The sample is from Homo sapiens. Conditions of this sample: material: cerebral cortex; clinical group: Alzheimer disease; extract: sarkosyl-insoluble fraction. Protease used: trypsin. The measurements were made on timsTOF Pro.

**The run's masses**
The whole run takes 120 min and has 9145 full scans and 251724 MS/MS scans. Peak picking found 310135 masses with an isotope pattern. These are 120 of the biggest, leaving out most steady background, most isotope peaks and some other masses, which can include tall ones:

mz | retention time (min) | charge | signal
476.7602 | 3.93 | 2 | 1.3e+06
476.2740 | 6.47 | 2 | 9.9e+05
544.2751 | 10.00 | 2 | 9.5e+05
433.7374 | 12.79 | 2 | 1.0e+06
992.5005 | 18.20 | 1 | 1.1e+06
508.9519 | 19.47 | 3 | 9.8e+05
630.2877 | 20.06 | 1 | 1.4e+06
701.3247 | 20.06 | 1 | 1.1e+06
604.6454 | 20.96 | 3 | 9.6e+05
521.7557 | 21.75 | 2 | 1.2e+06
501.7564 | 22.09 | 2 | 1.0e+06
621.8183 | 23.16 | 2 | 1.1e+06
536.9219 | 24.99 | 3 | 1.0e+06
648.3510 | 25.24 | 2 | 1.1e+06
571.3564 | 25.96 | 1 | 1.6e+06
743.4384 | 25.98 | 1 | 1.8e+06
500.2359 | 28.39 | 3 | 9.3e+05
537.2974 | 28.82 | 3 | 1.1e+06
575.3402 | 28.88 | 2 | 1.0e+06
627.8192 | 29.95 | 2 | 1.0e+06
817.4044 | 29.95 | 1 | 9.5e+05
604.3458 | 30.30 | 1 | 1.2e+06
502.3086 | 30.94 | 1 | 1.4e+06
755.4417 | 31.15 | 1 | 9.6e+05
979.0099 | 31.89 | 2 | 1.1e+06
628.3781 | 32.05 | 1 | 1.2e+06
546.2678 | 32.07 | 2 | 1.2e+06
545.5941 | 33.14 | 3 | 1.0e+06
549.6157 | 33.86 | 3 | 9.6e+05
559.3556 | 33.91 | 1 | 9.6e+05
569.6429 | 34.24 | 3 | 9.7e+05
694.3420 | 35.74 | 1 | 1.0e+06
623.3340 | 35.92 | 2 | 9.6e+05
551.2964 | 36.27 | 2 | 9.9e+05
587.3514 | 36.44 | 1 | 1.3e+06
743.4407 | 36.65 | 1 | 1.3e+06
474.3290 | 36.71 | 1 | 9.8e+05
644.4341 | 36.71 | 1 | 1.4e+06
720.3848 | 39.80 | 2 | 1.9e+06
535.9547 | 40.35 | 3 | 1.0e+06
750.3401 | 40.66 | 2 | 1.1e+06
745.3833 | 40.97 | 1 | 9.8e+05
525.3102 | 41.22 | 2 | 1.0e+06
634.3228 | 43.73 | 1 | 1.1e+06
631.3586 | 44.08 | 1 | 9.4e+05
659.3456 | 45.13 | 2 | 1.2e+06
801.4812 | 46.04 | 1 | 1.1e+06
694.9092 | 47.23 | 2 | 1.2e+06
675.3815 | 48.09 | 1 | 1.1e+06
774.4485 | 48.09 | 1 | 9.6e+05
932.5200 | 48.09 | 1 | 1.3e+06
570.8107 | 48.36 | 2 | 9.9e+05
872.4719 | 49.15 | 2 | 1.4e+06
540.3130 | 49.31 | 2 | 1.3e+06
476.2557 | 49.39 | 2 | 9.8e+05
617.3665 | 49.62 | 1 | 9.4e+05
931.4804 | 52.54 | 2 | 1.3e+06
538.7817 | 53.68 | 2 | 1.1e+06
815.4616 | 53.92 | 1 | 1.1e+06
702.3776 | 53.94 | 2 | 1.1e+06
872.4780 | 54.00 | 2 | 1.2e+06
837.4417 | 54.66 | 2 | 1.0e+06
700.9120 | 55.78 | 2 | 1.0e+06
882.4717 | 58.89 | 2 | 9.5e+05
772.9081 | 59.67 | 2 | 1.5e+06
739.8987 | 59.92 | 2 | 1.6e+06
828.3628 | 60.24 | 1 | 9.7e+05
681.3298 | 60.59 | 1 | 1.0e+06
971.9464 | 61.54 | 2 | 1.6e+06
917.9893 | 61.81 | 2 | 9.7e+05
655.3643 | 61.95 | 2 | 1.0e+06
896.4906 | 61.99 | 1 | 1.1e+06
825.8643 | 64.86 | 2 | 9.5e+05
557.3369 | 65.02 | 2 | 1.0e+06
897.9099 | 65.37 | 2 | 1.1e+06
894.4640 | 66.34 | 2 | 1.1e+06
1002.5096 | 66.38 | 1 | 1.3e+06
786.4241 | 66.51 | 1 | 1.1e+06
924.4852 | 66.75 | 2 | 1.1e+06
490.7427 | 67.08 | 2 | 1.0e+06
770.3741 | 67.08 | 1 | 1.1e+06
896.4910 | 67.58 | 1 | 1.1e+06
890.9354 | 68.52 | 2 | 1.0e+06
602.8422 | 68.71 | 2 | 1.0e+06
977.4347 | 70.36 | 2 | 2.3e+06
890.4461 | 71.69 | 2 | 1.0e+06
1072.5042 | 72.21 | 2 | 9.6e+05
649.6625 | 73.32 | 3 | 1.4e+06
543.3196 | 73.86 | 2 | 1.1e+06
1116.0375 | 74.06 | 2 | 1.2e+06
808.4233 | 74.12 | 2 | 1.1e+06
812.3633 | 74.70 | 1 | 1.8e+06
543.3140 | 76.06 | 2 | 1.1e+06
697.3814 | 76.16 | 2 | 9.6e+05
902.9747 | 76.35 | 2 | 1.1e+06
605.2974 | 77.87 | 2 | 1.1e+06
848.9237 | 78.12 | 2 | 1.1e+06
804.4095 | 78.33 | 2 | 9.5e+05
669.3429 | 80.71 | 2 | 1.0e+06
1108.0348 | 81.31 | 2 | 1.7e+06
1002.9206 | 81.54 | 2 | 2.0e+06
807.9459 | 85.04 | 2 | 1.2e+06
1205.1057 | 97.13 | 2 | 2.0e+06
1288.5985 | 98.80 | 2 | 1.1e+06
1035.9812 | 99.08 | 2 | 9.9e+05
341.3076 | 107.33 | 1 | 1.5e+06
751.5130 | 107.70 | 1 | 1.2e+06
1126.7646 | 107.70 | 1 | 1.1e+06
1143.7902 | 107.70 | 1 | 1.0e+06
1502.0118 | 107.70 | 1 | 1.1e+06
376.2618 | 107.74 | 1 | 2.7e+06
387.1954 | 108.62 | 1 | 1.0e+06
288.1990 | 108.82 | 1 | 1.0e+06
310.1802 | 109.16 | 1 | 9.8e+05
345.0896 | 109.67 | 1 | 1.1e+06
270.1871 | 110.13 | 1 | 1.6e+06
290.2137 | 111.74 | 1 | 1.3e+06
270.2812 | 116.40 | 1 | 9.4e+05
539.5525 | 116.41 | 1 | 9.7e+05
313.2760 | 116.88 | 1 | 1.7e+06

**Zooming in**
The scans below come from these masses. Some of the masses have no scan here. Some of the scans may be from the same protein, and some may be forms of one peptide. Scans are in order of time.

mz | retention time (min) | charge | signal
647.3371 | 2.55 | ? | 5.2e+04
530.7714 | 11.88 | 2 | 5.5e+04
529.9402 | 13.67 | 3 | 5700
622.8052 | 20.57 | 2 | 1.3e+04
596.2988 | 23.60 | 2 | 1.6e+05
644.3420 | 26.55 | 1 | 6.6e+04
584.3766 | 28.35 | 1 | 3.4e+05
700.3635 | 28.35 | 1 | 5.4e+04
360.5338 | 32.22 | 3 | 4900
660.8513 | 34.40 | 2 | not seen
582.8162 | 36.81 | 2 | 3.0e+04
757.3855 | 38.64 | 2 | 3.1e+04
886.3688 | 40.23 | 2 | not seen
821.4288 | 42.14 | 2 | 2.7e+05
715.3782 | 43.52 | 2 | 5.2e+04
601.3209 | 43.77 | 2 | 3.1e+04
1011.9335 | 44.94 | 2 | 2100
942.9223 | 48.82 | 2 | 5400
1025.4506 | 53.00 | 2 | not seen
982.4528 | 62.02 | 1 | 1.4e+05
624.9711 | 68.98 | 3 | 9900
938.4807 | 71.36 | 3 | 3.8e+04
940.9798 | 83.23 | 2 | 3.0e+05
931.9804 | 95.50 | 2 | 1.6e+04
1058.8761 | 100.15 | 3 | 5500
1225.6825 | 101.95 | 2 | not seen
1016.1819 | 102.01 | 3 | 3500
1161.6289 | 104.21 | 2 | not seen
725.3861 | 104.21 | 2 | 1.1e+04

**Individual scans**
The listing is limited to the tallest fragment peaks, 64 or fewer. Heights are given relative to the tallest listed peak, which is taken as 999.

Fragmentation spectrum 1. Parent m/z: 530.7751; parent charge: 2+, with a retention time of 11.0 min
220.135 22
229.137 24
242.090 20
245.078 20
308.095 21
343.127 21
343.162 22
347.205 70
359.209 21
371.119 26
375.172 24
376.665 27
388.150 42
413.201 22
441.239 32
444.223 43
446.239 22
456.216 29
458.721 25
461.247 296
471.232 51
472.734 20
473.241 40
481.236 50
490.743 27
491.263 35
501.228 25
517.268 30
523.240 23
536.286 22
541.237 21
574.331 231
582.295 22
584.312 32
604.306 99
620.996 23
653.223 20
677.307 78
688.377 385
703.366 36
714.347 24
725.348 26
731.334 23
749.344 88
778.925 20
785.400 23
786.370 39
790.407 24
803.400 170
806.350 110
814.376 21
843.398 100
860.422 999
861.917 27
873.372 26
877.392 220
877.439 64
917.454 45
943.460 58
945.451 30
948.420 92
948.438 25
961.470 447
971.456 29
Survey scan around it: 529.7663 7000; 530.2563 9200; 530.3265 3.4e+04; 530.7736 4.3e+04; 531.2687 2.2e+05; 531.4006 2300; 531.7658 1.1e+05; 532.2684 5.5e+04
Candidate: VTGDNINTAR
Reliability: 99%
From: Plasma membrane calcium-transporting ATPase 1 (ATP2B1, P20020) (or a close relative)
Identified fragments:
* 343.162 = int. DNI
* 347.205 = y3
* 388.150 = int. TGDN
* 444.223 = y4-NH3
* 461.247 = y4
* 481.236 = y9++
* 574.331 = y5
* 688.377 = y6
* 714.347 = b7
* 786.370 = y7-NH3
* 803.400 = y7
* 843.398 = y8-NH3
* 860.422 = y8
* 943.460 = y9-H2O
* 961.470 = y9

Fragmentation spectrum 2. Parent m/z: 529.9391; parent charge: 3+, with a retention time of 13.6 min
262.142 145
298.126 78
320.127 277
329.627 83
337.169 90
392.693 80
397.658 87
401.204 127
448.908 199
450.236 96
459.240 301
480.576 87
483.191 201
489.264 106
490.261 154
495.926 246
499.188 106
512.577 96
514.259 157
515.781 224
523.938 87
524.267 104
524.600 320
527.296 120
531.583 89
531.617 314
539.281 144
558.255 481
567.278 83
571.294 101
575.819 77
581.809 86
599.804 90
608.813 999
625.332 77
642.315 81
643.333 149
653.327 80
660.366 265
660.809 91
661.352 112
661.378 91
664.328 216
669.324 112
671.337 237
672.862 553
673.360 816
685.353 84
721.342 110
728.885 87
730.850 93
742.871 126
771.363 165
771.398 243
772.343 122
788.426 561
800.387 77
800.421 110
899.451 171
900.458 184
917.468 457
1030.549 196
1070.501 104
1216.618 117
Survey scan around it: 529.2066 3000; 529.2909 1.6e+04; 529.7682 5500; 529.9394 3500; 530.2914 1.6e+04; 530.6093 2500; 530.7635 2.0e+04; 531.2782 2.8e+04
Candidate: NEKGEIEQERLDK
Reliability: 50%
Runners-up: NEKGEIEQERIDK (50%)
From: Plasma membrane calcium-transporting ATPase 1 (ATP2B1, P20020) (or a close relative)
Identified fragments, assuming the first:
* 262.142 = y2
* 448.908 = y11+++
* 450.236 = y7-H2O++
* 459.240 = y7++
* 515.781 = y8++
* 523.938 = parent-H2O+++
* 524.267 = parent-NH3+++
* 527.296 = int. QERL
* 558.255 = b5
* 571.294 = y9-H2O++
* 599.804 = y10-H2O++
* 608.813 = y10++
* 643.333 = y5-NH3
* 653.327 = b6-H2O
* 660.366 = y5
* 671.337 = b6
* 672.862 = y11++
* 673.360 = y11++ isotope
* 721.342 = b12++
* 771.398 = y6-NH3
* 788.426 = y6
* 800.387 = b7
* 899.451 = y7-H2O
* 900.458 = y7-NH3
* 917.468 = y7
* 1030.549 = y8
* 1216.618 = y10

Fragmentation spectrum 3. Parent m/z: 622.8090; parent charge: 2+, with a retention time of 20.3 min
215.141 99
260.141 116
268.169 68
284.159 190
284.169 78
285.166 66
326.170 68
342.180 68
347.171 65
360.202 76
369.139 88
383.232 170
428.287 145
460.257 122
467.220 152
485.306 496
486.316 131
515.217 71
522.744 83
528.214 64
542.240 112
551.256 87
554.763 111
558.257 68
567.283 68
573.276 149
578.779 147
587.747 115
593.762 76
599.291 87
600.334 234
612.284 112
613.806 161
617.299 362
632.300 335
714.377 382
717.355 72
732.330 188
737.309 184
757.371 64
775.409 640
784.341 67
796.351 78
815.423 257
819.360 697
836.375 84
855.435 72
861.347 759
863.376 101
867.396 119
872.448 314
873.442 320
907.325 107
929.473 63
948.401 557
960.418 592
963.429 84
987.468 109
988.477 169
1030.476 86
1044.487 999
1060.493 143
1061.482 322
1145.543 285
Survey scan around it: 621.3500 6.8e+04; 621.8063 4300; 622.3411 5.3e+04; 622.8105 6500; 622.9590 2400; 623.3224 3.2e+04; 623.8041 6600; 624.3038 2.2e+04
Candidate: VTGDGTNDGPALK
Reliability: 99%
From: Plasma membrane calcium-transporting ATPase 1 (ATP2B1, P20020) (or a close relative)
Identified fragments:
* 428.287 = y4
* 485.306 = y5
* 522.744 = y11++
* 573.276 = y12++
* 600.334 = y6
* 613.806 = parent-H2O++
* 714.377 = y7
* 815.423 = y8
* 872.448 = y9
* 987.468 = y10
* 1044.487 = y11
* 1145.543 = y12

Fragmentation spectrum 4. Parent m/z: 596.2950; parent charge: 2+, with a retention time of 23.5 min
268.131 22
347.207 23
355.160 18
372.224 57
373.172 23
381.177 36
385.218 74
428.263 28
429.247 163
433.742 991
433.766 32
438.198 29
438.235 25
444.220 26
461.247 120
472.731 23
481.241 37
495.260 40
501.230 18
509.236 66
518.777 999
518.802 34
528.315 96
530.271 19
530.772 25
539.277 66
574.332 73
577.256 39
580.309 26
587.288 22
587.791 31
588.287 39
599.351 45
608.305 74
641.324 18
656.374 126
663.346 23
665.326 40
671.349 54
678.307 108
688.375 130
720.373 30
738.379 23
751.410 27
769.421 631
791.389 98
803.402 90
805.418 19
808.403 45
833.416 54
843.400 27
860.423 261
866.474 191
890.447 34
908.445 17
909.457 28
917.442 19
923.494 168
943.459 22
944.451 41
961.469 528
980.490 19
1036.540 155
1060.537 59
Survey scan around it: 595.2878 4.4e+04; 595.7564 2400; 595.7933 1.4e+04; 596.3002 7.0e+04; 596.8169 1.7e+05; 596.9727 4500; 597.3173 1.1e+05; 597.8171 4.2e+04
Compared with scan 1, this peptide measures about 131.04 Da heavier. Recurring here: that scan's y3, y4, y5, y6, y7, y8, y9 and y9++.
Candidate: MVTGDNINTAR
Reliability: 99%
From: Plasma membrane calcium-transporting ATPase 1 (ATP2B1, P20020) (or a close relative)
Identified fragments:
* 347.207 = y3
* 373.172 = int. VTGD
* 444.220 = y4-NH3
* 461.247 = y4
* 472.731 = y9-NH3++
* 481.241 = y9++
* 530.772 = y10++
* 574.332 = y5
* 587.288 = parent-H2O++
* 587.791 = parent-H2O++ isotope
* 588.287 = parent-H2O++ 2nd isotope
* 671.349 = y6-NH3
* 688.375 = y6
* 803.402 = y7
* 843.400 = y8-NH3
* 860.423 = y8
* 943.459 = y9-H2O
* 944.451 = y9-NH3
* 961.469 = y9
* 1060.537 = y10

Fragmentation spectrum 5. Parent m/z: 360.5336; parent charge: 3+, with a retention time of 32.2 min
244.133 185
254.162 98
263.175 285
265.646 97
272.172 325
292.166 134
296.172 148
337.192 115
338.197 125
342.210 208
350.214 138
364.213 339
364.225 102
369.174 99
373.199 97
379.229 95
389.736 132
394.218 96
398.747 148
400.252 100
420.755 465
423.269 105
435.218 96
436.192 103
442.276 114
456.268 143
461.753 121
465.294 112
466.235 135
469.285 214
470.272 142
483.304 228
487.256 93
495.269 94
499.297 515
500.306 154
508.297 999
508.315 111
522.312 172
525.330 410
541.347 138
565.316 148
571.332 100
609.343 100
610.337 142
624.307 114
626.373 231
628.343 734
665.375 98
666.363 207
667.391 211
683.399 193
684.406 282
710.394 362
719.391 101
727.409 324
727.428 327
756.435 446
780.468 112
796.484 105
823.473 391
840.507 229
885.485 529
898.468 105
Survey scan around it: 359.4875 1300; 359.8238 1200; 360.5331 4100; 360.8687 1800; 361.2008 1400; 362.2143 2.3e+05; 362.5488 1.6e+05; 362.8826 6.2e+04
Candidate: PPEKEGGLPR
Reliability: 99%
From: Plasma membrane calcium-transporting ATPase 1 (ATP2B1, P20020) (or a close relative)
Identified fragments:
* 254.162 = y2-H2O
* 272.172 = y2
* 435.218 = b4-NH3
* 442.276 = y4
* 499.297 = y5
* 610.337 = y6-H2O
* 628.343 = y6
* 756.435 = y7
* 885.485 = y8

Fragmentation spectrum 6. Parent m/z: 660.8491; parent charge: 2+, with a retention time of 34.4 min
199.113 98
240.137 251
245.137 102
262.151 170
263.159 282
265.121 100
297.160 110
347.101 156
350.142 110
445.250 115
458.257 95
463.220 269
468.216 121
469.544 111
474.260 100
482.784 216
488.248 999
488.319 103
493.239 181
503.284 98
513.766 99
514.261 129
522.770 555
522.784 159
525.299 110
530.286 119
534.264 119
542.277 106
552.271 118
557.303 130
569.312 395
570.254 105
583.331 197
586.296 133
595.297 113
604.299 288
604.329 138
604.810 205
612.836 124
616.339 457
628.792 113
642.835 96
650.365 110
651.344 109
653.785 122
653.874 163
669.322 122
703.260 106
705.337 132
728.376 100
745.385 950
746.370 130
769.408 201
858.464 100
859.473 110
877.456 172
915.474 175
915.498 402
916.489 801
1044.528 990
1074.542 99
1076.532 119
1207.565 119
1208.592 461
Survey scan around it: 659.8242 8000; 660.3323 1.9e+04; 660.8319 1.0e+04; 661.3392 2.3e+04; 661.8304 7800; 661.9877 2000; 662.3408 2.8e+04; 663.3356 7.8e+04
Candidate: LYEGLEKPESR
Reliability: 99%
From: Plasma membrane calcium-transporting ATPase 1 (ATP2B1, P20020) (or a close relative)
Identified fragments:
* 262.151 = y2
* 458.257 = y8++
* 463.220 = b4
* 488.248 = y4
* 513.766 = y9-H2O++
* 514.261 = y9-NH3++
* 522.770 = y9++
* 595.297 = y10-H2O++
* 604.299 = y10++
* 616.339 = y5
* 705.337 = b6
* 745.385 = y6
* 858.464 = y7
* 859.473 = y7 isotope
* 915.498 = y8
* 1044.528 = y9

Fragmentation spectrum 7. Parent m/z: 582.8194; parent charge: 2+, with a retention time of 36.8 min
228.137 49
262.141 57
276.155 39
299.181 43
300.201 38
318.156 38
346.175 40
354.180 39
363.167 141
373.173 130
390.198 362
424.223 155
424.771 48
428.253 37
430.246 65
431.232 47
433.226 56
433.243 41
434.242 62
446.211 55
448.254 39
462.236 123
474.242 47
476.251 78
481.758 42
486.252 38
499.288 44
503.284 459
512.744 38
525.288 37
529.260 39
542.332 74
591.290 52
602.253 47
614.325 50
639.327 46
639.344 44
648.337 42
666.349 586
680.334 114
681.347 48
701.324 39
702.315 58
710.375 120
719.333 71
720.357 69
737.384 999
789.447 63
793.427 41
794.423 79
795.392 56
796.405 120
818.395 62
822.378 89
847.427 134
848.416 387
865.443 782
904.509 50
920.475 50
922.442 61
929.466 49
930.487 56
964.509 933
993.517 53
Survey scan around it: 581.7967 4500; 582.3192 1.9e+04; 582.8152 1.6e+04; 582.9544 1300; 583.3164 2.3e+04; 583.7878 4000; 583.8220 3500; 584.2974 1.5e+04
Candidate: TVVQAYINEK
Reliability: 99%
From: Plasma membrane calcium-transporting ATPase 1 (ATP2B1, P20020)
Identified fragments:
* 228.137 = int. VQ
* 276.155 = y2
* 363.167 = int. QAY
* 373.173 = y3-NH3
* 390.198 = y3
* 424.223 = y7-H2O++
* 428.253 = b4
* 433.226 = y7++
* 462.236 = int. VQAY
* 474.242 = y8-NH3++
* 476.251 = int. QAYI
* 486.252 = y4-NH3
* 499.288 = b5
* 503.284 = y4
* 648.337 = y5-H2O
* 666.349 = y5
* 720.357 = y6-NH3
* 737.384 = y6
* 847.427 = y7-H2O
* 848.416 = y7-NH3
* 865.443 = y7
* 964.509 = y8

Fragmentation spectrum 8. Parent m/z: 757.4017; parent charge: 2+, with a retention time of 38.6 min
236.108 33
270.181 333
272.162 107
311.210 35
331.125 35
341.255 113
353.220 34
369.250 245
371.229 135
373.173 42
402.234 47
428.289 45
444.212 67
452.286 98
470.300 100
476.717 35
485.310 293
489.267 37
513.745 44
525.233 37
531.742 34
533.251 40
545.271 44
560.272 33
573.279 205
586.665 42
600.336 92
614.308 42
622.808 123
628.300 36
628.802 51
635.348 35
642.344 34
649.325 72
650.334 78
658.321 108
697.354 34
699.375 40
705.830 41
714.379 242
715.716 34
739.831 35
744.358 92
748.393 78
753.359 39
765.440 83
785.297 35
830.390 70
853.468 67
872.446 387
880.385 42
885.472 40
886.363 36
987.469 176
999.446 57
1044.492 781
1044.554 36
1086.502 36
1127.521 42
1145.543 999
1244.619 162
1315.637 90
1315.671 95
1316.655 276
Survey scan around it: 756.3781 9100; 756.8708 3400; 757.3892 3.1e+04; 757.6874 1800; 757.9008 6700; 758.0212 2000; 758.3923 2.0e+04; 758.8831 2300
Compared with scan 3, this peptide measures about 269.19 Da heavier. Recurring here: that scan's y5, y6, y7, y9, y10, y11, y12 and y12++.
Candidate: VVAVTGDGTNDGPALK
Reliability: 99%
From: Plasma membrane calcium-transporting ATPase 1 (ATP2B1, P20020) (or a close relative)
Identified fragments:
* 270.181 = b3
* 272.162 = int. AVT
* 331.125 = int. TND
* 341.255 = a4
* 369.250 = b4
* 371.229 = int. VAVT
* 373.173 = int. VTGD
* 428.289 = y4
* 452.286 = b5-H2O
* 470.300 = b5
* 485.310 = y5
* 513.745 = y11-H2O++
* 573.279 = y12++
* 600.336 = y6
* 614.308 = y13-NH3++
* 622.808 = y13++
* 642.344 = b7
* 649.325 = y14-H2O++
* 658.321 = y14++
* 697.354 = y7-NH3
* 699.375 = b8
* 714.379 = y7
* 748.393 = parent-H2O++
* 872.446 = y9
* 987.469 = y10
* 1044.492 = y11
* 1086.502 = b12
* 1127.521 = y12-H2O
* 1145.543 = y12
* 1244.619 = y13
* 1315.637 = y14

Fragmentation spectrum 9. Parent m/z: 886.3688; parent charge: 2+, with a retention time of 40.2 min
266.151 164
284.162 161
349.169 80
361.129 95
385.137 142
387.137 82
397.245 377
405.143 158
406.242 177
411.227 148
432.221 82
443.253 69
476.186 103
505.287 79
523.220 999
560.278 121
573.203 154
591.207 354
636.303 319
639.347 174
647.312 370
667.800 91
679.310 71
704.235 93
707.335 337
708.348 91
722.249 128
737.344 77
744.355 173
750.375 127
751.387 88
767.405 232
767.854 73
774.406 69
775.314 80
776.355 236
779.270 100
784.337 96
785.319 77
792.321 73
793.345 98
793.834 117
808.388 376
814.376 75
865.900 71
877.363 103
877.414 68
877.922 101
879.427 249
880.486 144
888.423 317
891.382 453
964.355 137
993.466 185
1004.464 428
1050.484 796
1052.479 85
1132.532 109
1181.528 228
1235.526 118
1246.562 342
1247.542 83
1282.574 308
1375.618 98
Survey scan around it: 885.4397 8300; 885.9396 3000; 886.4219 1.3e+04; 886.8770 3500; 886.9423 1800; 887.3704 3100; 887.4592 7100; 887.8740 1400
Candidate: DAC(pam)ETMGNATAIC(pam)SDK
Reliability: 99%
From: Plasma membrane calcium-transporting ATPase 1 (ATP2B1, P20020) (or a close relative)
Identified fragments:
* 349.169 = y3
* 405.143 = int. C(pam)ET
* 523.220 = y4
* 573.203 = b5-H2O
* 591.207 = b5
* 636.303 = y5
* 704.235 = b6-H2O
* 707.335 = y6
* 722.249 = b6
* 779.270 = b7
* 784.337 = y14-H2O++
* 793.345 = y14++
* 808.388 = y7
* 877.363 = parent-H2O++
* 879.427 = y8
* 964.355 = b9
* 993.466 = y9
* 1050.484 = y10
* 1181.528 = y11
* 1282.574 = y12

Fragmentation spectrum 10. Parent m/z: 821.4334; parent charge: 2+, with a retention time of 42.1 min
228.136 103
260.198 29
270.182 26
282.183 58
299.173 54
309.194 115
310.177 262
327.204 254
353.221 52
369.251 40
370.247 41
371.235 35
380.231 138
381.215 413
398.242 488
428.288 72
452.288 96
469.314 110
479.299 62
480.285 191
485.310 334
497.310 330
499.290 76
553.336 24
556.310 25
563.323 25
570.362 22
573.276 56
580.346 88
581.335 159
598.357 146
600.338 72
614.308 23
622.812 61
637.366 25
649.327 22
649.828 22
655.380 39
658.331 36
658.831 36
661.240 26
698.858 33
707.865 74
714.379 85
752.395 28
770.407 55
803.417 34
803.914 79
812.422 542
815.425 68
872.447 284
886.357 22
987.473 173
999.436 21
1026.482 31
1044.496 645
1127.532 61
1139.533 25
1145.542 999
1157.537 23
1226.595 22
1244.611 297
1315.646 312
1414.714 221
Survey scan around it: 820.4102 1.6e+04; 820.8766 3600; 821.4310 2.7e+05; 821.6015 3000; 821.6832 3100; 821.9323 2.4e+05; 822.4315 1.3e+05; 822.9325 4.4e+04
Against scan 8, this peptide measures about 128.06 Da heavier. The peaks in common include that scan's y10, y11, y12, y12++, y13, y13++, y14 and y14++. Shifted by that mass: that scan's b3 to 398.242 (b4 here), b4 to 497.310 (b5 here), b5 to 598.357 (b6 here), b7 to 770.407 (b8 here).
Candidate: QVVAVTGDGTNDGPALK
Reliability: 99%
From: Plasma membrane calcium-transporting ATPase 1 (ATP2B1, P20020) (or a close relative)
Identified fragments:
* 228.136 = b2
* 260.198 = y2
* 270.182 = int. VVA
* 282.183 = int. PAL
* 309.194 = b3-H2O
* 310.177 = b3-NH3
* 327.204 = b3
* 369.251 = int. VVAV
* 370.247 = a4
* 380.231 = b4-H2O
* 381.215 = b4-NH3
* 398.242 = b4
* 428.288 = y4
* 469.314 = a5
* 479.299 = b5-H2O
* 480.285 = b5-NH3
* 485.310 = y5
* 497.310 = b5
* 570.362 = a6
* 573.276 = y12++
* 580.346 = b6-H2O
* 581.335 = b6-NH3
* 598.357 = b6
* 600.338 = y6
* 622.812 = y13++
* 637.366 = b7-H2O
* 649.327 = y14-H2O++
* 649.828 = y14-H2O++ isotope
* 655.380 = b7
* 658.331 = y14++
* 658.831 = y14++ isotope
* 698.858 = y15-H2O++
* 707.865 = y15++
* 714.379 = y7
* 752.395 = b8-H2O
* 770.407 = b8
* 812.422 = parent-H2O++
* 815.425 = y8
* 872.447 = y9
* 987.473 = y10
* 1026.482 = y11-H2O
* 1044.496 = y11
* 1127.532 = y12-H2O
* 1139.533 = b12-H2O
* 1145.542 = y12
* 1157.537 = b12
* 1226.595 = y13-H2O
* 1244.611 = y13
* 1315.646 = y14
* 1414.714 = y15

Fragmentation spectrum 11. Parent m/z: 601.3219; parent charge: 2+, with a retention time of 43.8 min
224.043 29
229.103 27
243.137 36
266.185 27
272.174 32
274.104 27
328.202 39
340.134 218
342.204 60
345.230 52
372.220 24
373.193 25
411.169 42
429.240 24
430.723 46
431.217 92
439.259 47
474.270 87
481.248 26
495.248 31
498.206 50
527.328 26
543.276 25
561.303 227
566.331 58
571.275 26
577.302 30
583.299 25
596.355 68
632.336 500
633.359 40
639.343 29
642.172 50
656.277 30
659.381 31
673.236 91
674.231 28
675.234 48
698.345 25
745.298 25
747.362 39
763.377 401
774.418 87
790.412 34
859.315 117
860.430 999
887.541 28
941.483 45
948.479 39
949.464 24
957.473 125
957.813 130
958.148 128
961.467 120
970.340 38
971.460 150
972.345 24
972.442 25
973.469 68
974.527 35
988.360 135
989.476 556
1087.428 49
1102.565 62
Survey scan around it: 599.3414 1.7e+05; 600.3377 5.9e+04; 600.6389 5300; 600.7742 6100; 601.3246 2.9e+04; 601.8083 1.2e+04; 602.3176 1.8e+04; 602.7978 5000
Candidate: VIEPMASEGLR
Reliability: 99%
From: Plasma membrane calcium-transporting ATPase 1 (ATP2B1, P20020)
Identified fragments:
* 229.103 = int. PM
* 243.137 = int. IE
* 274.104 = int. SEG
* 328.202 = y3-NH3
* 342.204 = b3
* 345.230 = y3
* 373.193 = y7-H2O++
* 430.723 = y8++
* 439.259 = b4
* 474.270 = y4
* 495.248 = y9++
* 543.276 = y10-NH3++
* 561.303 = y5
* 632.336 = y6
* 763.377 = y7
* 860.430 = y8
* 971.460 = y9-H2O
* 972.442 = y9-NH3
* 989.476 = y9
* 1102.565 = y10

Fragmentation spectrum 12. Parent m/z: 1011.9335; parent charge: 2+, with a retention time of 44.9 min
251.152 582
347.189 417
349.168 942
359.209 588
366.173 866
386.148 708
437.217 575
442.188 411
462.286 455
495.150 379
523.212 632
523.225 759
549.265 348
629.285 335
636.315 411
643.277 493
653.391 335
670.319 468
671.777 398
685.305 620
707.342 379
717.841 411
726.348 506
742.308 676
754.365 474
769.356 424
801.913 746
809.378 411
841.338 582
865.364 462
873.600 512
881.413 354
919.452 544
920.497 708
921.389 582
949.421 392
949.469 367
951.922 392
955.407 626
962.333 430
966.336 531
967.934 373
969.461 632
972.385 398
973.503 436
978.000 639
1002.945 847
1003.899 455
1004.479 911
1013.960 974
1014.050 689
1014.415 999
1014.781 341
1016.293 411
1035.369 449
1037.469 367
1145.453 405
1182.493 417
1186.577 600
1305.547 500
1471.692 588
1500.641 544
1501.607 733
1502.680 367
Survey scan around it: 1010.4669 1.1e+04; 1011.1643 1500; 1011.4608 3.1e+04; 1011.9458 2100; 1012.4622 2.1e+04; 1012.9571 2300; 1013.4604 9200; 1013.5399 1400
Relative to scan 9, this peptide measures about 251.13 Da heavier. The peaks in common include scan 9's y3, y4 and y6.
Candidate: HLDAC(pam)ETMGN(deam)ATAIC(pam)SDK
Reliability: 55%
From: Plasma membrane calcium-transporting ATPase 1 (ATP2B1, P20020) (or a close relative), if the peptide is right
Identified fragments:
* 251.152 = b2
* 349.168 = y3
* 366.173 = b3
* 437.217 = b4
* 523.212 = y4
* 707.342 = y6
* 742.308 = b14-NH3++
* 841.338 = b7
* 972.385 = b8
* 1002.945 = parent-H2O++
* 1182.493 = y11
* 1500.641 = b14

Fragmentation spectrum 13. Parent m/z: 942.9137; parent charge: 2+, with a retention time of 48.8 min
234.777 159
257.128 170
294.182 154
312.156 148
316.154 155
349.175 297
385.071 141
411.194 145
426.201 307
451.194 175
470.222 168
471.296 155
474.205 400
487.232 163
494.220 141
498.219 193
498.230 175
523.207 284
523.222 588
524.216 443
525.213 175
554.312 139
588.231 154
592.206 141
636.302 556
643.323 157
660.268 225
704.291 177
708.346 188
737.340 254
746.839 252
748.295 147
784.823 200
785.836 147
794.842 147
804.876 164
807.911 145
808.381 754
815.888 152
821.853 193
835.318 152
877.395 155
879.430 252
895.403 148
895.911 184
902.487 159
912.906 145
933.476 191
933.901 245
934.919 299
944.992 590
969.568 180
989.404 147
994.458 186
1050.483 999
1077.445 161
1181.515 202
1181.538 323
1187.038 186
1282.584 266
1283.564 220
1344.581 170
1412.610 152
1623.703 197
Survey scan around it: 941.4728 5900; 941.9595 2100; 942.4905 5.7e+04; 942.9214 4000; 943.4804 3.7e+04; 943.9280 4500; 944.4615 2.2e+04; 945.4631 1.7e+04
Compared with scan 9, the neutral mass is about 113.09 Da heavier. The peaks in common include scan 9's y3, y4, y5, y7, y8, y10, y11 and y12. Shifted by that mass: scan 9's b5 to 704.291 (b6 here), b9 to 1077.445 (b10 here).
Candidate: LDAC(pam)ETMGNATAIC(pam)SDK
Reliability: 99%
From: Plasma membrane calcium-transporting ATPase 1 (ATP2B1, P20020) (or a close relative)
Identified fragments:
* 349.175 = y3
* 474.205 = b4
* 523.222 = y4
* 636.302 = y5
* 704.291 = b6
* 784.823 = y14-NH3++
* 808.381 = y7
* 879.430 = y8
* 933.901 = parent-H2O++
* 1050.483 = y10
* 1077.445 = b10
* 1181.538 = y11
* 1282.584 = y12
* 1344.581 = b13-H2O
* 1623.703 = b15

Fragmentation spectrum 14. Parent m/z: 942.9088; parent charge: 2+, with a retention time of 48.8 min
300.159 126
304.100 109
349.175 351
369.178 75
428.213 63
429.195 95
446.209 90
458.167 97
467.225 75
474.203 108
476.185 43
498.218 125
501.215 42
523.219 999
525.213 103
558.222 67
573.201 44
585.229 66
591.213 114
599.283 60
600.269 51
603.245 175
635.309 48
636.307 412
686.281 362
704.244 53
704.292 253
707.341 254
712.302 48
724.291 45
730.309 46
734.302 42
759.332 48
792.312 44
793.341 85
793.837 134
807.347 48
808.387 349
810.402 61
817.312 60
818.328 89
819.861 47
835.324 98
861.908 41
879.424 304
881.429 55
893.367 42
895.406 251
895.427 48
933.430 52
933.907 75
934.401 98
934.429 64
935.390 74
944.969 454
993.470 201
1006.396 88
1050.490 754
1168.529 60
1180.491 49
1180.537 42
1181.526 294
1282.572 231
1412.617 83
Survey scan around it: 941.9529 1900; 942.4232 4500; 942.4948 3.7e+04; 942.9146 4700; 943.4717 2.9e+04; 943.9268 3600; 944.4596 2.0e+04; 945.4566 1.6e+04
Same precursor as scan 13 and at about the same time. Recurring here: that scan's y3, y4, y5, y7, y8, y10, y11 and y12.
Candidate: LDAC(pam)ETMGNATAIC(pam)SDK
Reliability: 99%
From: Plasma membrane calcium-transporting ATPase 1 (ATP2B1, P20020) (or a close relative)
Identified fragments:
* 300.159 = b3
* 349.175 = y3
* 446.209 = a4
* 474.203 = b4
* 476.185 = int. AC(pam)ET
* 523.219 = y4
* 585.229 = b5-H2O
* 603.245 = b5
* 636.307 = y5
* 686.281 = b6-H2O
* 704.292 = b6
* 707.341 = y6
* 793.341 = y14++
* 793.837 = y14++ isotope
* 808.387 = y7
* 817.312 = b7-H2O
* 819.861 = y15-H2O++
* 835.324 = b7
* 879.424 = y8
* 933.907 = parent-H2O++
* 934.401 = parent-NH3++
* 993.470 = y9
* 1006.396 = b9
* 1050.490 = y10
* 1181.526 = y11
* 1282.572 = y12

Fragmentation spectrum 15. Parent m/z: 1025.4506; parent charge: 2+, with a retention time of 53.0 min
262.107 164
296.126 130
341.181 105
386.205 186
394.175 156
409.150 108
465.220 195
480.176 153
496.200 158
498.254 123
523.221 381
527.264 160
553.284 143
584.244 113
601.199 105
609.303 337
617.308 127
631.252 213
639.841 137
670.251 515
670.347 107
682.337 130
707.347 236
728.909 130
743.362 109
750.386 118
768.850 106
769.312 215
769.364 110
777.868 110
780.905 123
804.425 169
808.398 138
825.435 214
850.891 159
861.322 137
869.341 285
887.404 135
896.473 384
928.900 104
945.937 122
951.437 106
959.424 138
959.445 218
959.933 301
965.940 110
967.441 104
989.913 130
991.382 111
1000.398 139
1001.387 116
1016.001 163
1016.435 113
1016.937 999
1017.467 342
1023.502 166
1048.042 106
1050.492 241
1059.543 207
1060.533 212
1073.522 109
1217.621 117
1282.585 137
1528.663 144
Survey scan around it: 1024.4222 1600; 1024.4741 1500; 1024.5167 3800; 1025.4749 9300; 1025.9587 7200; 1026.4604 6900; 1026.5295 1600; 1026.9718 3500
Candidate: (fo)-HLDAC(pam)ETMGNATAIC(pam)SDK
Reliability: 40%
From: Plasma membrane calcium-transporting ATPase 1 (ATP2B1, P20020) (or a close relative), if the peptide is right
Identified fragments:
* 394.175 = b3
* 465.220 = b4
* 523.221 = y4
* 707.347 = y6
* 808.398 = y7
* 869.341 = b7
* 1000.398 = b8
* 1016.435 = parent-H2O++
* 1016.937 = parent-NH3++
* 1050.492 = y10
* 1282.585 = y12

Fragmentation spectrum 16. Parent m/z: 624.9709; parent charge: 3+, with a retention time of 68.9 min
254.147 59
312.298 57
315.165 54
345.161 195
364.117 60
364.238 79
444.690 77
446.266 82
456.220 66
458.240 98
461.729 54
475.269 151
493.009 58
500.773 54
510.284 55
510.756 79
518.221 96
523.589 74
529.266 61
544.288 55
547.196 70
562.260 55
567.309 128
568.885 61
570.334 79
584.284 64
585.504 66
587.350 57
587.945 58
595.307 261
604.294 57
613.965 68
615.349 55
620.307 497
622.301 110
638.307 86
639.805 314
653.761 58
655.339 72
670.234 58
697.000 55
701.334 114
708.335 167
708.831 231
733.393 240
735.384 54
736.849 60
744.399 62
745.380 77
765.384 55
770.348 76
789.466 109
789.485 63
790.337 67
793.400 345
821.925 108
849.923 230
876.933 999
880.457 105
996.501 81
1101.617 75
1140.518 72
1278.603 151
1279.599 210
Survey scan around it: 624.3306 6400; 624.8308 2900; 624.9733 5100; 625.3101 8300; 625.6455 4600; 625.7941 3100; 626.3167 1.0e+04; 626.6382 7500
Candidate: C(pam)GILHPGEDFLC(pam)LEGK
Reliability: 50%
Runners-up: C(pam)GIIHPGEDFLC(pam)LEGK (50%)
From: Plasma membrane calcium-transporting ATPase 1 (ATP2B1, P20020) (or a close relative)
Identified fragments, assuming the first:
* 315.165 = y3-H2O
* 345.161 = b3
* 446.266 = y4
* 458.240 = b4
* 567.309 = a5
* 595.307 = b5
* 620.307 = y5
* 639.805 = y11++
* 708.335 = y12++
* 708.831 = y12++ isotope
* 733.393 = y6
* 849.923 = y15++
* 880.457 = y7
* 1140.518 = b10
* 1278.603 = y11
* 1279.599 = y11 isotope

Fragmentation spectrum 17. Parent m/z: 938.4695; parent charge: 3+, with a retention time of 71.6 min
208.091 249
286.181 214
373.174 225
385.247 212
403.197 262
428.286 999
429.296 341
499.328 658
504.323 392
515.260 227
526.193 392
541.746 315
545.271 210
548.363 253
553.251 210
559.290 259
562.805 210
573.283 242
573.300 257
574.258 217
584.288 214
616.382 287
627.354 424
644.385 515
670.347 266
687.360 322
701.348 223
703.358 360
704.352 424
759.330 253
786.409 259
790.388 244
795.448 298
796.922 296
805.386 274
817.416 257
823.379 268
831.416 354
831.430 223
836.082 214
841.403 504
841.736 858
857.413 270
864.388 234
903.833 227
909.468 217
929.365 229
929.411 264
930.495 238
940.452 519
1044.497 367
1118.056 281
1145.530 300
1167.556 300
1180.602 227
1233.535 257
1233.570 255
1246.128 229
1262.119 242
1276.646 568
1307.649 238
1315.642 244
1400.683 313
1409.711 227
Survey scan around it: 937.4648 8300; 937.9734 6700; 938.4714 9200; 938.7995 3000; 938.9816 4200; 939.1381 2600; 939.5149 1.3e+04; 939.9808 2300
Against scan 10, this peptide measures about 1171.53 Da heavier. Recurring here: scan 10's y4, y11, y12, y12++ and y14.
Candidate: GIIDSTVSDQRQVVAVTGDGTNDGPALK
Reliability: 60%
From: Plasma membrane calcium-transporting ATPase 1 (ATP2B1, P20020), if the peptide is right
Identified fragments:
* 428.286 = y4
* 573.283 = y12++
* 1044.497 = y11
* 1145.530 = y12
* 1233.570 = b25-NH3++
* 1315.642 = y14

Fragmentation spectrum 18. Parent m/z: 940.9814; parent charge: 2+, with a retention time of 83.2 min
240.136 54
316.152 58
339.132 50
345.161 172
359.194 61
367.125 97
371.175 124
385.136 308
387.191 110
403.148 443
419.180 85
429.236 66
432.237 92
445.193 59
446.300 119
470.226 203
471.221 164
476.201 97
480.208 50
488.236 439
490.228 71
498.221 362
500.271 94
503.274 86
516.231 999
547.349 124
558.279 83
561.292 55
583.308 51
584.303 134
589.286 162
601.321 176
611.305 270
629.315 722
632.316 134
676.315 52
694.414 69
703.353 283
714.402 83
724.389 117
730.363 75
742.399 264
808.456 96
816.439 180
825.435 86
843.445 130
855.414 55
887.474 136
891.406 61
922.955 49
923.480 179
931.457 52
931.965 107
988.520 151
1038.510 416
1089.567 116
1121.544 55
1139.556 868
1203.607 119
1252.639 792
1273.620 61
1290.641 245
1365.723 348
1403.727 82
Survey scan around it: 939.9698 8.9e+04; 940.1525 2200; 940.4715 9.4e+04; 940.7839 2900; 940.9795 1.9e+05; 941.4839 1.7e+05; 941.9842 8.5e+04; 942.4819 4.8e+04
Candidate: EASDIILTDDNFTSIVK
Reliability: 99%
From: Plasma membrane calcium-transporting ATPase 1 (ATP2B1, P20020) (or a close relative)
Identified fragments:
* 316.152 = int. SDI
* 385.136 = b4-H2O
* 387.191 = int. ASDI
* 403.148 = b4
* 429.236 = int. SDII
* 445.193 = int. LTDD
* 446.300 = y4
* 488.236 = a5
* 498.221 = b5-H2O
* 516.231 = b5
* 547.349 = y5
* 601.321 = a6
* 611.305 = b6-H2O
* 629.315 = b6
* 694.414 = y6
* 714.402 = a7
* 724.389 = b7-H2O
* 742.399 = b7
* 808.456 = y7
* 825.435 = b8-H2O
* 843.445 = b8
* 923.480 = y8
* 931.965 = parent-H2O++
* 1038.510 = y9
* 1121.544 = y10-H2O
* 1139.556 = y10
* 1252.639 = y11
* 1365.723 = y12
Probable co-eluting peptide: AVC(pam)MLSNTTAIAEAWAR, charge 2, m/z 939.97; its peaks: b3 345.161, y3 432.237, b4 476.201, y4 503.274, b5 589.286, y5 632.316, b6 676.315, y6 703.353, y7 816.439, y8 887.474, b8 891.406, y9 988.520, y10 1089.567, y11 1203.607, y12 1290.641, y13 1403.727

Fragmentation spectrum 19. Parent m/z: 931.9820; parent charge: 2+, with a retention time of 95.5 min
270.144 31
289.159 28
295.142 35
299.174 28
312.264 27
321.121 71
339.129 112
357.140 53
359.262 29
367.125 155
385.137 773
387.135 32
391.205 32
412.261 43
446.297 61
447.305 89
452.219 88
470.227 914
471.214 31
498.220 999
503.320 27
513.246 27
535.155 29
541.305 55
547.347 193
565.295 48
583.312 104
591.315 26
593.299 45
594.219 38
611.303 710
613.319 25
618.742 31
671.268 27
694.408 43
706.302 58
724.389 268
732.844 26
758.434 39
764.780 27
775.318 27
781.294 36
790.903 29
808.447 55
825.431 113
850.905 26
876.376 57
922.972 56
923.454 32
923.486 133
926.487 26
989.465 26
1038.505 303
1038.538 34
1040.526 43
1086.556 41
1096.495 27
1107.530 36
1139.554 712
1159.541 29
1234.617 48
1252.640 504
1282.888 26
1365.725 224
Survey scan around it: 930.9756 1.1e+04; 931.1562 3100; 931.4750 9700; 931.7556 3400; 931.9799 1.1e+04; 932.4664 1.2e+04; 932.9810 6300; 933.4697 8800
Relative to scan 18, this peptide measures about 18.00 Da lighter. Shared peaks include scan 18's y5, y6, y7, y8, y9, y10, y11 and y12. Moved by the same mass: scan 18's b5 to 498.220, b6 to 611.303, b7 to 724.389, b8 to 825.431.
Candidate: (pyro)-EASDIILTDDNFTSIVK
Reliability: 75%
From: Plasma membrane calcium-transporting ATPase 1 (ATP2B1, P20020) (or a close relative), if the peptide is right
Identified fragments:
* 357.140 = a4
* 359.262 = y3
* 367.125 = b4-H2O
* 385.137 = b4
* 446.297 = y4
* 470.227 = a5
* 498.220 = b5
* 547.347 = y5
* 583.312 = a6
* 593.299 = b6-H2O
* 611.303 = b6
* 694.408 = y6
* 724.389 = b7
* 808.447 = y7
* 825.431 = b8
* 922.972 = parent-H2O++
* 923.454 = parent-NH3++
* 923.486 = y8
* 1038.505 = y9
* 1139.554 = y10
* 1234.617 = y11-H2O
* 1252.640 = y11
* 1365.725 = y12

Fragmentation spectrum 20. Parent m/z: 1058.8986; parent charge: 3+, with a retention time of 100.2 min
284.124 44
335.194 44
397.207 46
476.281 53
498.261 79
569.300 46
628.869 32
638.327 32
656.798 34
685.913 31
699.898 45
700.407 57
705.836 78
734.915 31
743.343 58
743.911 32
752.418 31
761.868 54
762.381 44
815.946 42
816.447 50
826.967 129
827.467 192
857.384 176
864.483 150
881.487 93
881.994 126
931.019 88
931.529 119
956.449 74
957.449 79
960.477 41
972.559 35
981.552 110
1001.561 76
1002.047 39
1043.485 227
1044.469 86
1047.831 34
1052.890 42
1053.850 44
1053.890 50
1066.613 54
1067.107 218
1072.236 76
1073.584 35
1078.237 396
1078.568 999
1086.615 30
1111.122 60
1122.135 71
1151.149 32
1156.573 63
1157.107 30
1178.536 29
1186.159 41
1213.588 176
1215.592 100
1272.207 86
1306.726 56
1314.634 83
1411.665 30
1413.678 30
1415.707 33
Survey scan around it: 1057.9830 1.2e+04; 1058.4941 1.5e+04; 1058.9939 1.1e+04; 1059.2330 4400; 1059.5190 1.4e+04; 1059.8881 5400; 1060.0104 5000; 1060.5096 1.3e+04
Candidate: KVPEPEAIPPNILSYLVTGISVNC(pam)AYTSK
Reliability: 99%
From: Plasma membrane calcium-transporting ATPase 1 (ATP2B1, P20020)
Identified fragments:
* 335.194 = y3
* 498.261 = y4
* 569.300 = y5
* 699.898 = b13++
* 734.915 = b14-NH3++
* 743.343 = y6
* 815.946 = b15-H2O++
* 816.447 = b15-NH3++
* 857.384 = y7
* 864.483 = b8
* 881.487 = b16++
* 881.994 = b16++ isotope
* 931.019 = b17++
* 931.529 = b17++ isotope
* 956.449 = y8
* 957.449 = y8 isotope
* 972.559 = b18-H2O++
* 981.552 = b18++
* 1001.561 = b19-NH3++
* 1002.047 = y18++
* 1043.485 = y9
* 1052.890 = parent-H2O+++
* 1066.613 = b20++
* 1151.149 = b22-NH3++
* 1156.573 = y10
* 1213.588 = y11
* 1314.634 = y12
* 1413.678 = y13

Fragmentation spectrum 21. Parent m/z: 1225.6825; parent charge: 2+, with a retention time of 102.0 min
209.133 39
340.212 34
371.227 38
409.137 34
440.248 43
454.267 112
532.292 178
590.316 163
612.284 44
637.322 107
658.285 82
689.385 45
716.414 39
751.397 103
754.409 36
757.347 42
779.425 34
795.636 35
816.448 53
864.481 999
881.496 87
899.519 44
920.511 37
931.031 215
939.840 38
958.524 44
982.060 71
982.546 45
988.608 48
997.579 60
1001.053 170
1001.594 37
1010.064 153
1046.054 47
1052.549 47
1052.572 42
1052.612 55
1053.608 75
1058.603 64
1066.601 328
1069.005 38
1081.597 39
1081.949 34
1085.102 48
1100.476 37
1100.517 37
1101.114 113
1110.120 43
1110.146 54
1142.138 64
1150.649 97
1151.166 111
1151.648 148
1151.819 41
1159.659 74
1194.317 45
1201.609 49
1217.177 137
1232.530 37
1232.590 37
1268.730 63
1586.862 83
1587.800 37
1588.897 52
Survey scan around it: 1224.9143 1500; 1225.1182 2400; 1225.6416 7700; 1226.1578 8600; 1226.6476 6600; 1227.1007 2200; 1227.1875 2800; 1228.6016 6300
Against scan 20, the neutral mass is about 724.32 Da lighter. Shared peaks include scan 20's b8, b16++, b17++ and b20++. Shifted by that mass: scan 20's y12 to 590.316 (y6 here).
Candidate: KVPEPEAIPPNILSYLVTGISVN
Reliability: 99%
From: Plasma membrane calcium-transporting ATPase 1 (ATP2B1, P20020)
Identified fragments:
* 371.227 = int. LVTG
* 454.267 = b4
* 590.316 = y6
* 637.322 = int. PEPEAI
* 689.385 = y7
* 751.397 = b7
* 816.448 = b15-NH3++
* 864.481 = b8
* 881.496 = b16++
* 931.031 = b17++
* 1001.053 = b19-H2O++
* 1010.064 = b19++
* 1052.572 = y10
* 1058.603 = b10
* 1066.601 = b20++
* 1101.114 = b21-H2O++
* 1110.120 = b21++
* 1150.649 = b22-H2O++
* 1159.659 = b22++
* 1217.177 = parent-NH3++

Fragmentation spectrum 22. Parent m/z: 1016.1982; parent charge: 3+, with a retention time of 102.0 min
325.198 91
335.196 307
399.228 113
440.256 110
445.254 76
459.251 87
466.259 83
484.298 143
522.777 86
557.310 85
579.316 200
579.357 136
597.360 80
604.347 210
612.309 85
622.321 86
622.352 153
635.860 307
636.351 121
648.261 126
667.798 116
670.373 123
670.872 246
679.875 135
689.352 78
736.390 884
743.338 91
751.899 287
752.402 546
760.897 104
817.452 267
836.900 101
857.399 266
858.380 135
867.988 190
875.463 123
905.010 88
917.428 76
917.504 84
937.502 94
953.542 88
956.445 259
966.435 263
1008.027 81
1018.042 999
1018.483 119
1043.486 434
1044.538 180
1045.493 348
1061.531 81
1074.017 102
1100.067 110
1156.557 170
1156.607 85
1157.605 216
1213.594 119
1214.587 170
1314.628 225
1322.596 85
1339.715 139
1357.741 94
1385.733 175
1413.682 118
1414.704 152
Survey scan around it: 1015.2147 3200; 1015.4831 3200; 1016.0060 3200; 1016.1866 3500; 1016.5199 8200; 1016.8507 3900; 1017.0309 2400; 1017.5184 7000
Relative to scan 20, the neutral mass is about 128.10 Da lighter. Recurring here: that scan's y6, y7, y8, y9, y10, y11, y12 and y13. Moved by the same mass: scan 20's b8 to 736.390 (b7 here).
Candidate: VPEPEAIPPNILSYLVTGISVNC(pam)AYTSK
Reliability: 90%
From: Plasma membrane calcium-transporting ATPase 1 (ATP2B1, P20020)
Identified fragments:
* 335.196 = y3
* 736.390 = b7
* 743.338 = y6
* 836.900 = y15-NH3++
* 857.399 = y7
* 956.445 = y8
* 1043.486 = y9
* 1044.538 = b10
* 1156.557 = y10
* 1157.605 = b11
* 1213.594 = y11
* 1314.628 = y12
* 1339.715 = b13-H2O
* 1357.741 = b13
* 1413.682 = y13

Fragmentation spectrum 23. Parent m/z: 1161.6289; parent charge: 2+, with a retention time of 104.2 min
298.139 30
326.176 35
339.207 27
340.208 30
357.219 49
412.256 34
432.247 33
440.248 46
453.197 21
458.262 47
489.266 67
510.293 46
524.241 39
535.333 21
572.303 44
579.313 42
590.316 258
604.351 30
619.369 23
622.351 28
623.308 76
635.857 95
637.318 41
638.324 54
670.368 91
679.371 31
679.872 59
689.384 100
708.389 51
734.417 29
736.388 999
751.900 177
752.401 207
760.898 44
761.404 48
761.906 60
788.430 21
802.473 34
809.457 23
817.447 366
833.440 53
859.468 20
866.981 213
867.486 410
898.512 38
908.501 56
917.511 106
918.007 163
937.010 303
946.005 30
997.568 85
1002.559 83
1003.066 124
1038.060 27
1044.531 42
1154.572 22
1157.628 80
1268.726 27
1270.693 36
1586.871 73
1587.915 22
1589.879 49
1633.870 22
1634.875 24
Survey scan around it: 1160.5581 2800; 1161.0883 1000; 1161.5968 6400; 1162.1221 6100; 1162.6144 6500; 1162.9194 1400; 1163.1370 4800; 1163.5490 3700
Relative to scan 21, the neutral mass is about 128.11 Da lighter. The peaks in common include that scan's y6 and y7. Moved by the same mass: that scan's b8 to 736.388 (b7 here).
Candidate: VPEPEAIPPNILSYLVTGISVN
Reliability: 98%
From: Plasma membrane calcium-transporting ATPase 1 (ATP2B1, P20020)
Identified fragments:
* 298.139 = int. PEA
* 326.176 = b3
* 432.247 = y4
* 453.197 = int. PEPE
* 489.266 = y5
* 572.303 = y6-H2O
* 590.316 = y6
* 623.308 = b6
* 637.318 = int. PEPEAI
* 689.384 = y7
* 708.389 = a7
* 736.388 = b7
* 802.473 = y8
* 833.440 = b8
* 1044.531 = b10
* 1157.628 = b11
* 1270.693 = b12
* 1586.871 = y15
* 1633.870 = b15
* 1634.875 = b15 isotope

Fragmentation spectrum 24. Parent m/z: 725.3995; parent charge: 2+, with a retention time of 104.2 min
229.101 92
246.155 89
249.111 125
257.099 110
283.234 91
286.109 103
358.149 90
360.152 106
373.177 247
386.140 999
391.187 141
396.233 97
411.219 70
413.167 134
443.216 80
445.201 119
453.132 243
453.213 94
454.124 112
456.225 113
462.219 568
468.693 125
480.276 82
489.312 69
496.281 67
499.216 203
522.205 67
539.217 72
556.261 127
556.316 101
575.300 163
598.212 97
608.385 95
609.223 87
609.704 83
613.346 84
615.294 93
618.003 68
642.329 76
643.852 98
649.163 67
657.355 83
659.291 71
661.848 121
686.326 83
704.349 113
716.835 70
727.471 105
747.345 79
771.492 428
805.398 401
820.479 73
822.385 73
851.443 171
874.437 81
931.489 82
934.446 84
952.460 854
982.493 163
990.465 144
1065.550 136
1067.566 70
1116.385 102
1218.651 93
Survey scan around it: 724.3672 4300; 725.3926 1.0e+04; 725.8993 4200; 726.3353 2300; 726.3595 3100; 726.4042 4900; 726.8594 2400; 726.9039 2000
Candidate: TEC(triox)ALLGLLLDLK
Reliability: 35%
From: Plasma membrane calcium-transporting ATPase 1 (ATP2B1, P20020), if the peptide is right
Identified fragments:
* 453.132 = b4
* 771.492 = y7

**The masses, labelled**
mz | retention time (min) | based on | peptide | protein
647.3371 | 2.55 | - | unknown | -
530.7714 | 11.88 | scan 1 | VTGDNINTAR | ATP2B1 (or a close relative)
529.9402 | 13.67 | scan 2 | NEKGEIEQERLDK (I or L uncertain) | ATP2B1 (or a close relative)
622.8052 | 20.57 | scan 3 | VTGDGTNDGPALK | ATP2B1 (or a close relative)
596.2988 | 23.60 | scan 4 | MVTGDNINTAR | ATP2B1 (or a close relative)
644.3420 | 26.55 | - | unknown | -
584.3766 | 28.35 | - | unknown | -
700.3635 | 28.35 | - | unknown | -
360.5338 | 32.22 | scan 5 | PPEKEGGLPR | ATP2B1 (or a close relative)
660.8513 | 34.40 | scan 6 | LYEGLEKPESR | ATP2B1 (or a close relative)
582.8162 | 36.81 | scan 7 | TVVQAYINEK | ATP2B1
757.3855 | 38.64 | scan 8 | VVAVTGDGTNDGPALK | ATP2B1 (or a close relative)
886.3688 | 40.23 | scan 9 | DAC(pam)ETMGNATAIC(pam)SDK | ATP2B1 (or a close relative)
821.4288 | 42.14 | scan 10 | QVVAVTGDGTNDGPALK | ATP2B1 (or a close relative)
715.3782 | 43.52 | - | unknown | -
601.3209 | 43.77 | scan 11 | VIEPMASEGLR | ATP2B1
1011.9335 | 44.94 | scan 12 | HLDAC(pam)ETMGN(deam)ATAIC(pam)SDK (uncertain) | ATP2B1 (or a close relative), if the peptide is right
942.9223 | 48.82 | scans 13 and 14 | LDAC(pam)ETMGNATAIC(pam)SDK | ATP2B1 (or a close relative)
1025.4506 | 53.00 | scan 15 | (fo)-HLDAC(pam)ETMGNATAIC(pam)SDK (only a guess) | ATP2B1 (or a close relative), if the peptide is right
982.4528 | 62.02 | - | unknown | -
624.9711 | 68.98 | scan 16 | C(pam)GILHPGEDFLC(pam)LEGK (I or L uncertain) | ATP2B1 (or a close relative)
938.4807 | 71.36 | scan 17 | GIIDSTVSDQRQVVAVTGDGTNDGPALK (uncertain) | ATP2B1, if the peptide is right
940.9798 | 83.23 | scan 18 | EASDIILTDDNFTSIVK | ATP2B1 (or a close relative)
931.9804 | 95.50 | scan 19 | (pyro)-EASDIILTDDNFTSIVK (uncertain) | ATP2B1 (or a close relative), if the peptide is right
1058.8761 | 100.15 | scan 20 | KVPEPEAIPPNILSYLVTGISVNC(pam)AYTSK | ATP2B1
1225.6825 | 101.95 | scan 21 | KVPEPEAIPPNILSYLVTGISVN | ATP2B1
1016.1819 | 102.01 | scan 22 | VPEPEAIPPNILSYLVTGISVNC(pam)AYTSK | ATP2B1
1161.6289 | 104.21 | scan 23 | VPEPEAIPPNILSYLVTGISVN | ATP2B1
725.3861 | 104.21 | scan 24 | TEC(triox)ALLGLLLDLK (only a guess) | ATP2B1, if the peptide is right

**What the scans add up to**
- Scans 1, 2, 3, 4, 5, 6, 7, 8, 9, 10, 11, 13, 14, 16, 18, 20, 21, 22 and 23: 18 peptides of Plasma membrane calcium-transporting ATPase 1 (ATP2B1, P20020). These scans cover residues 460-476, 486-495, 499-527, 530-539, 636-646, 706-716, 722-737, 745-757, 790-806, 824-840 and 1128-1138 of its 1220 residues. 12 of the peptides could also come from a close relative. Scans 12, 15, 17, 19 and 24 may belong here too.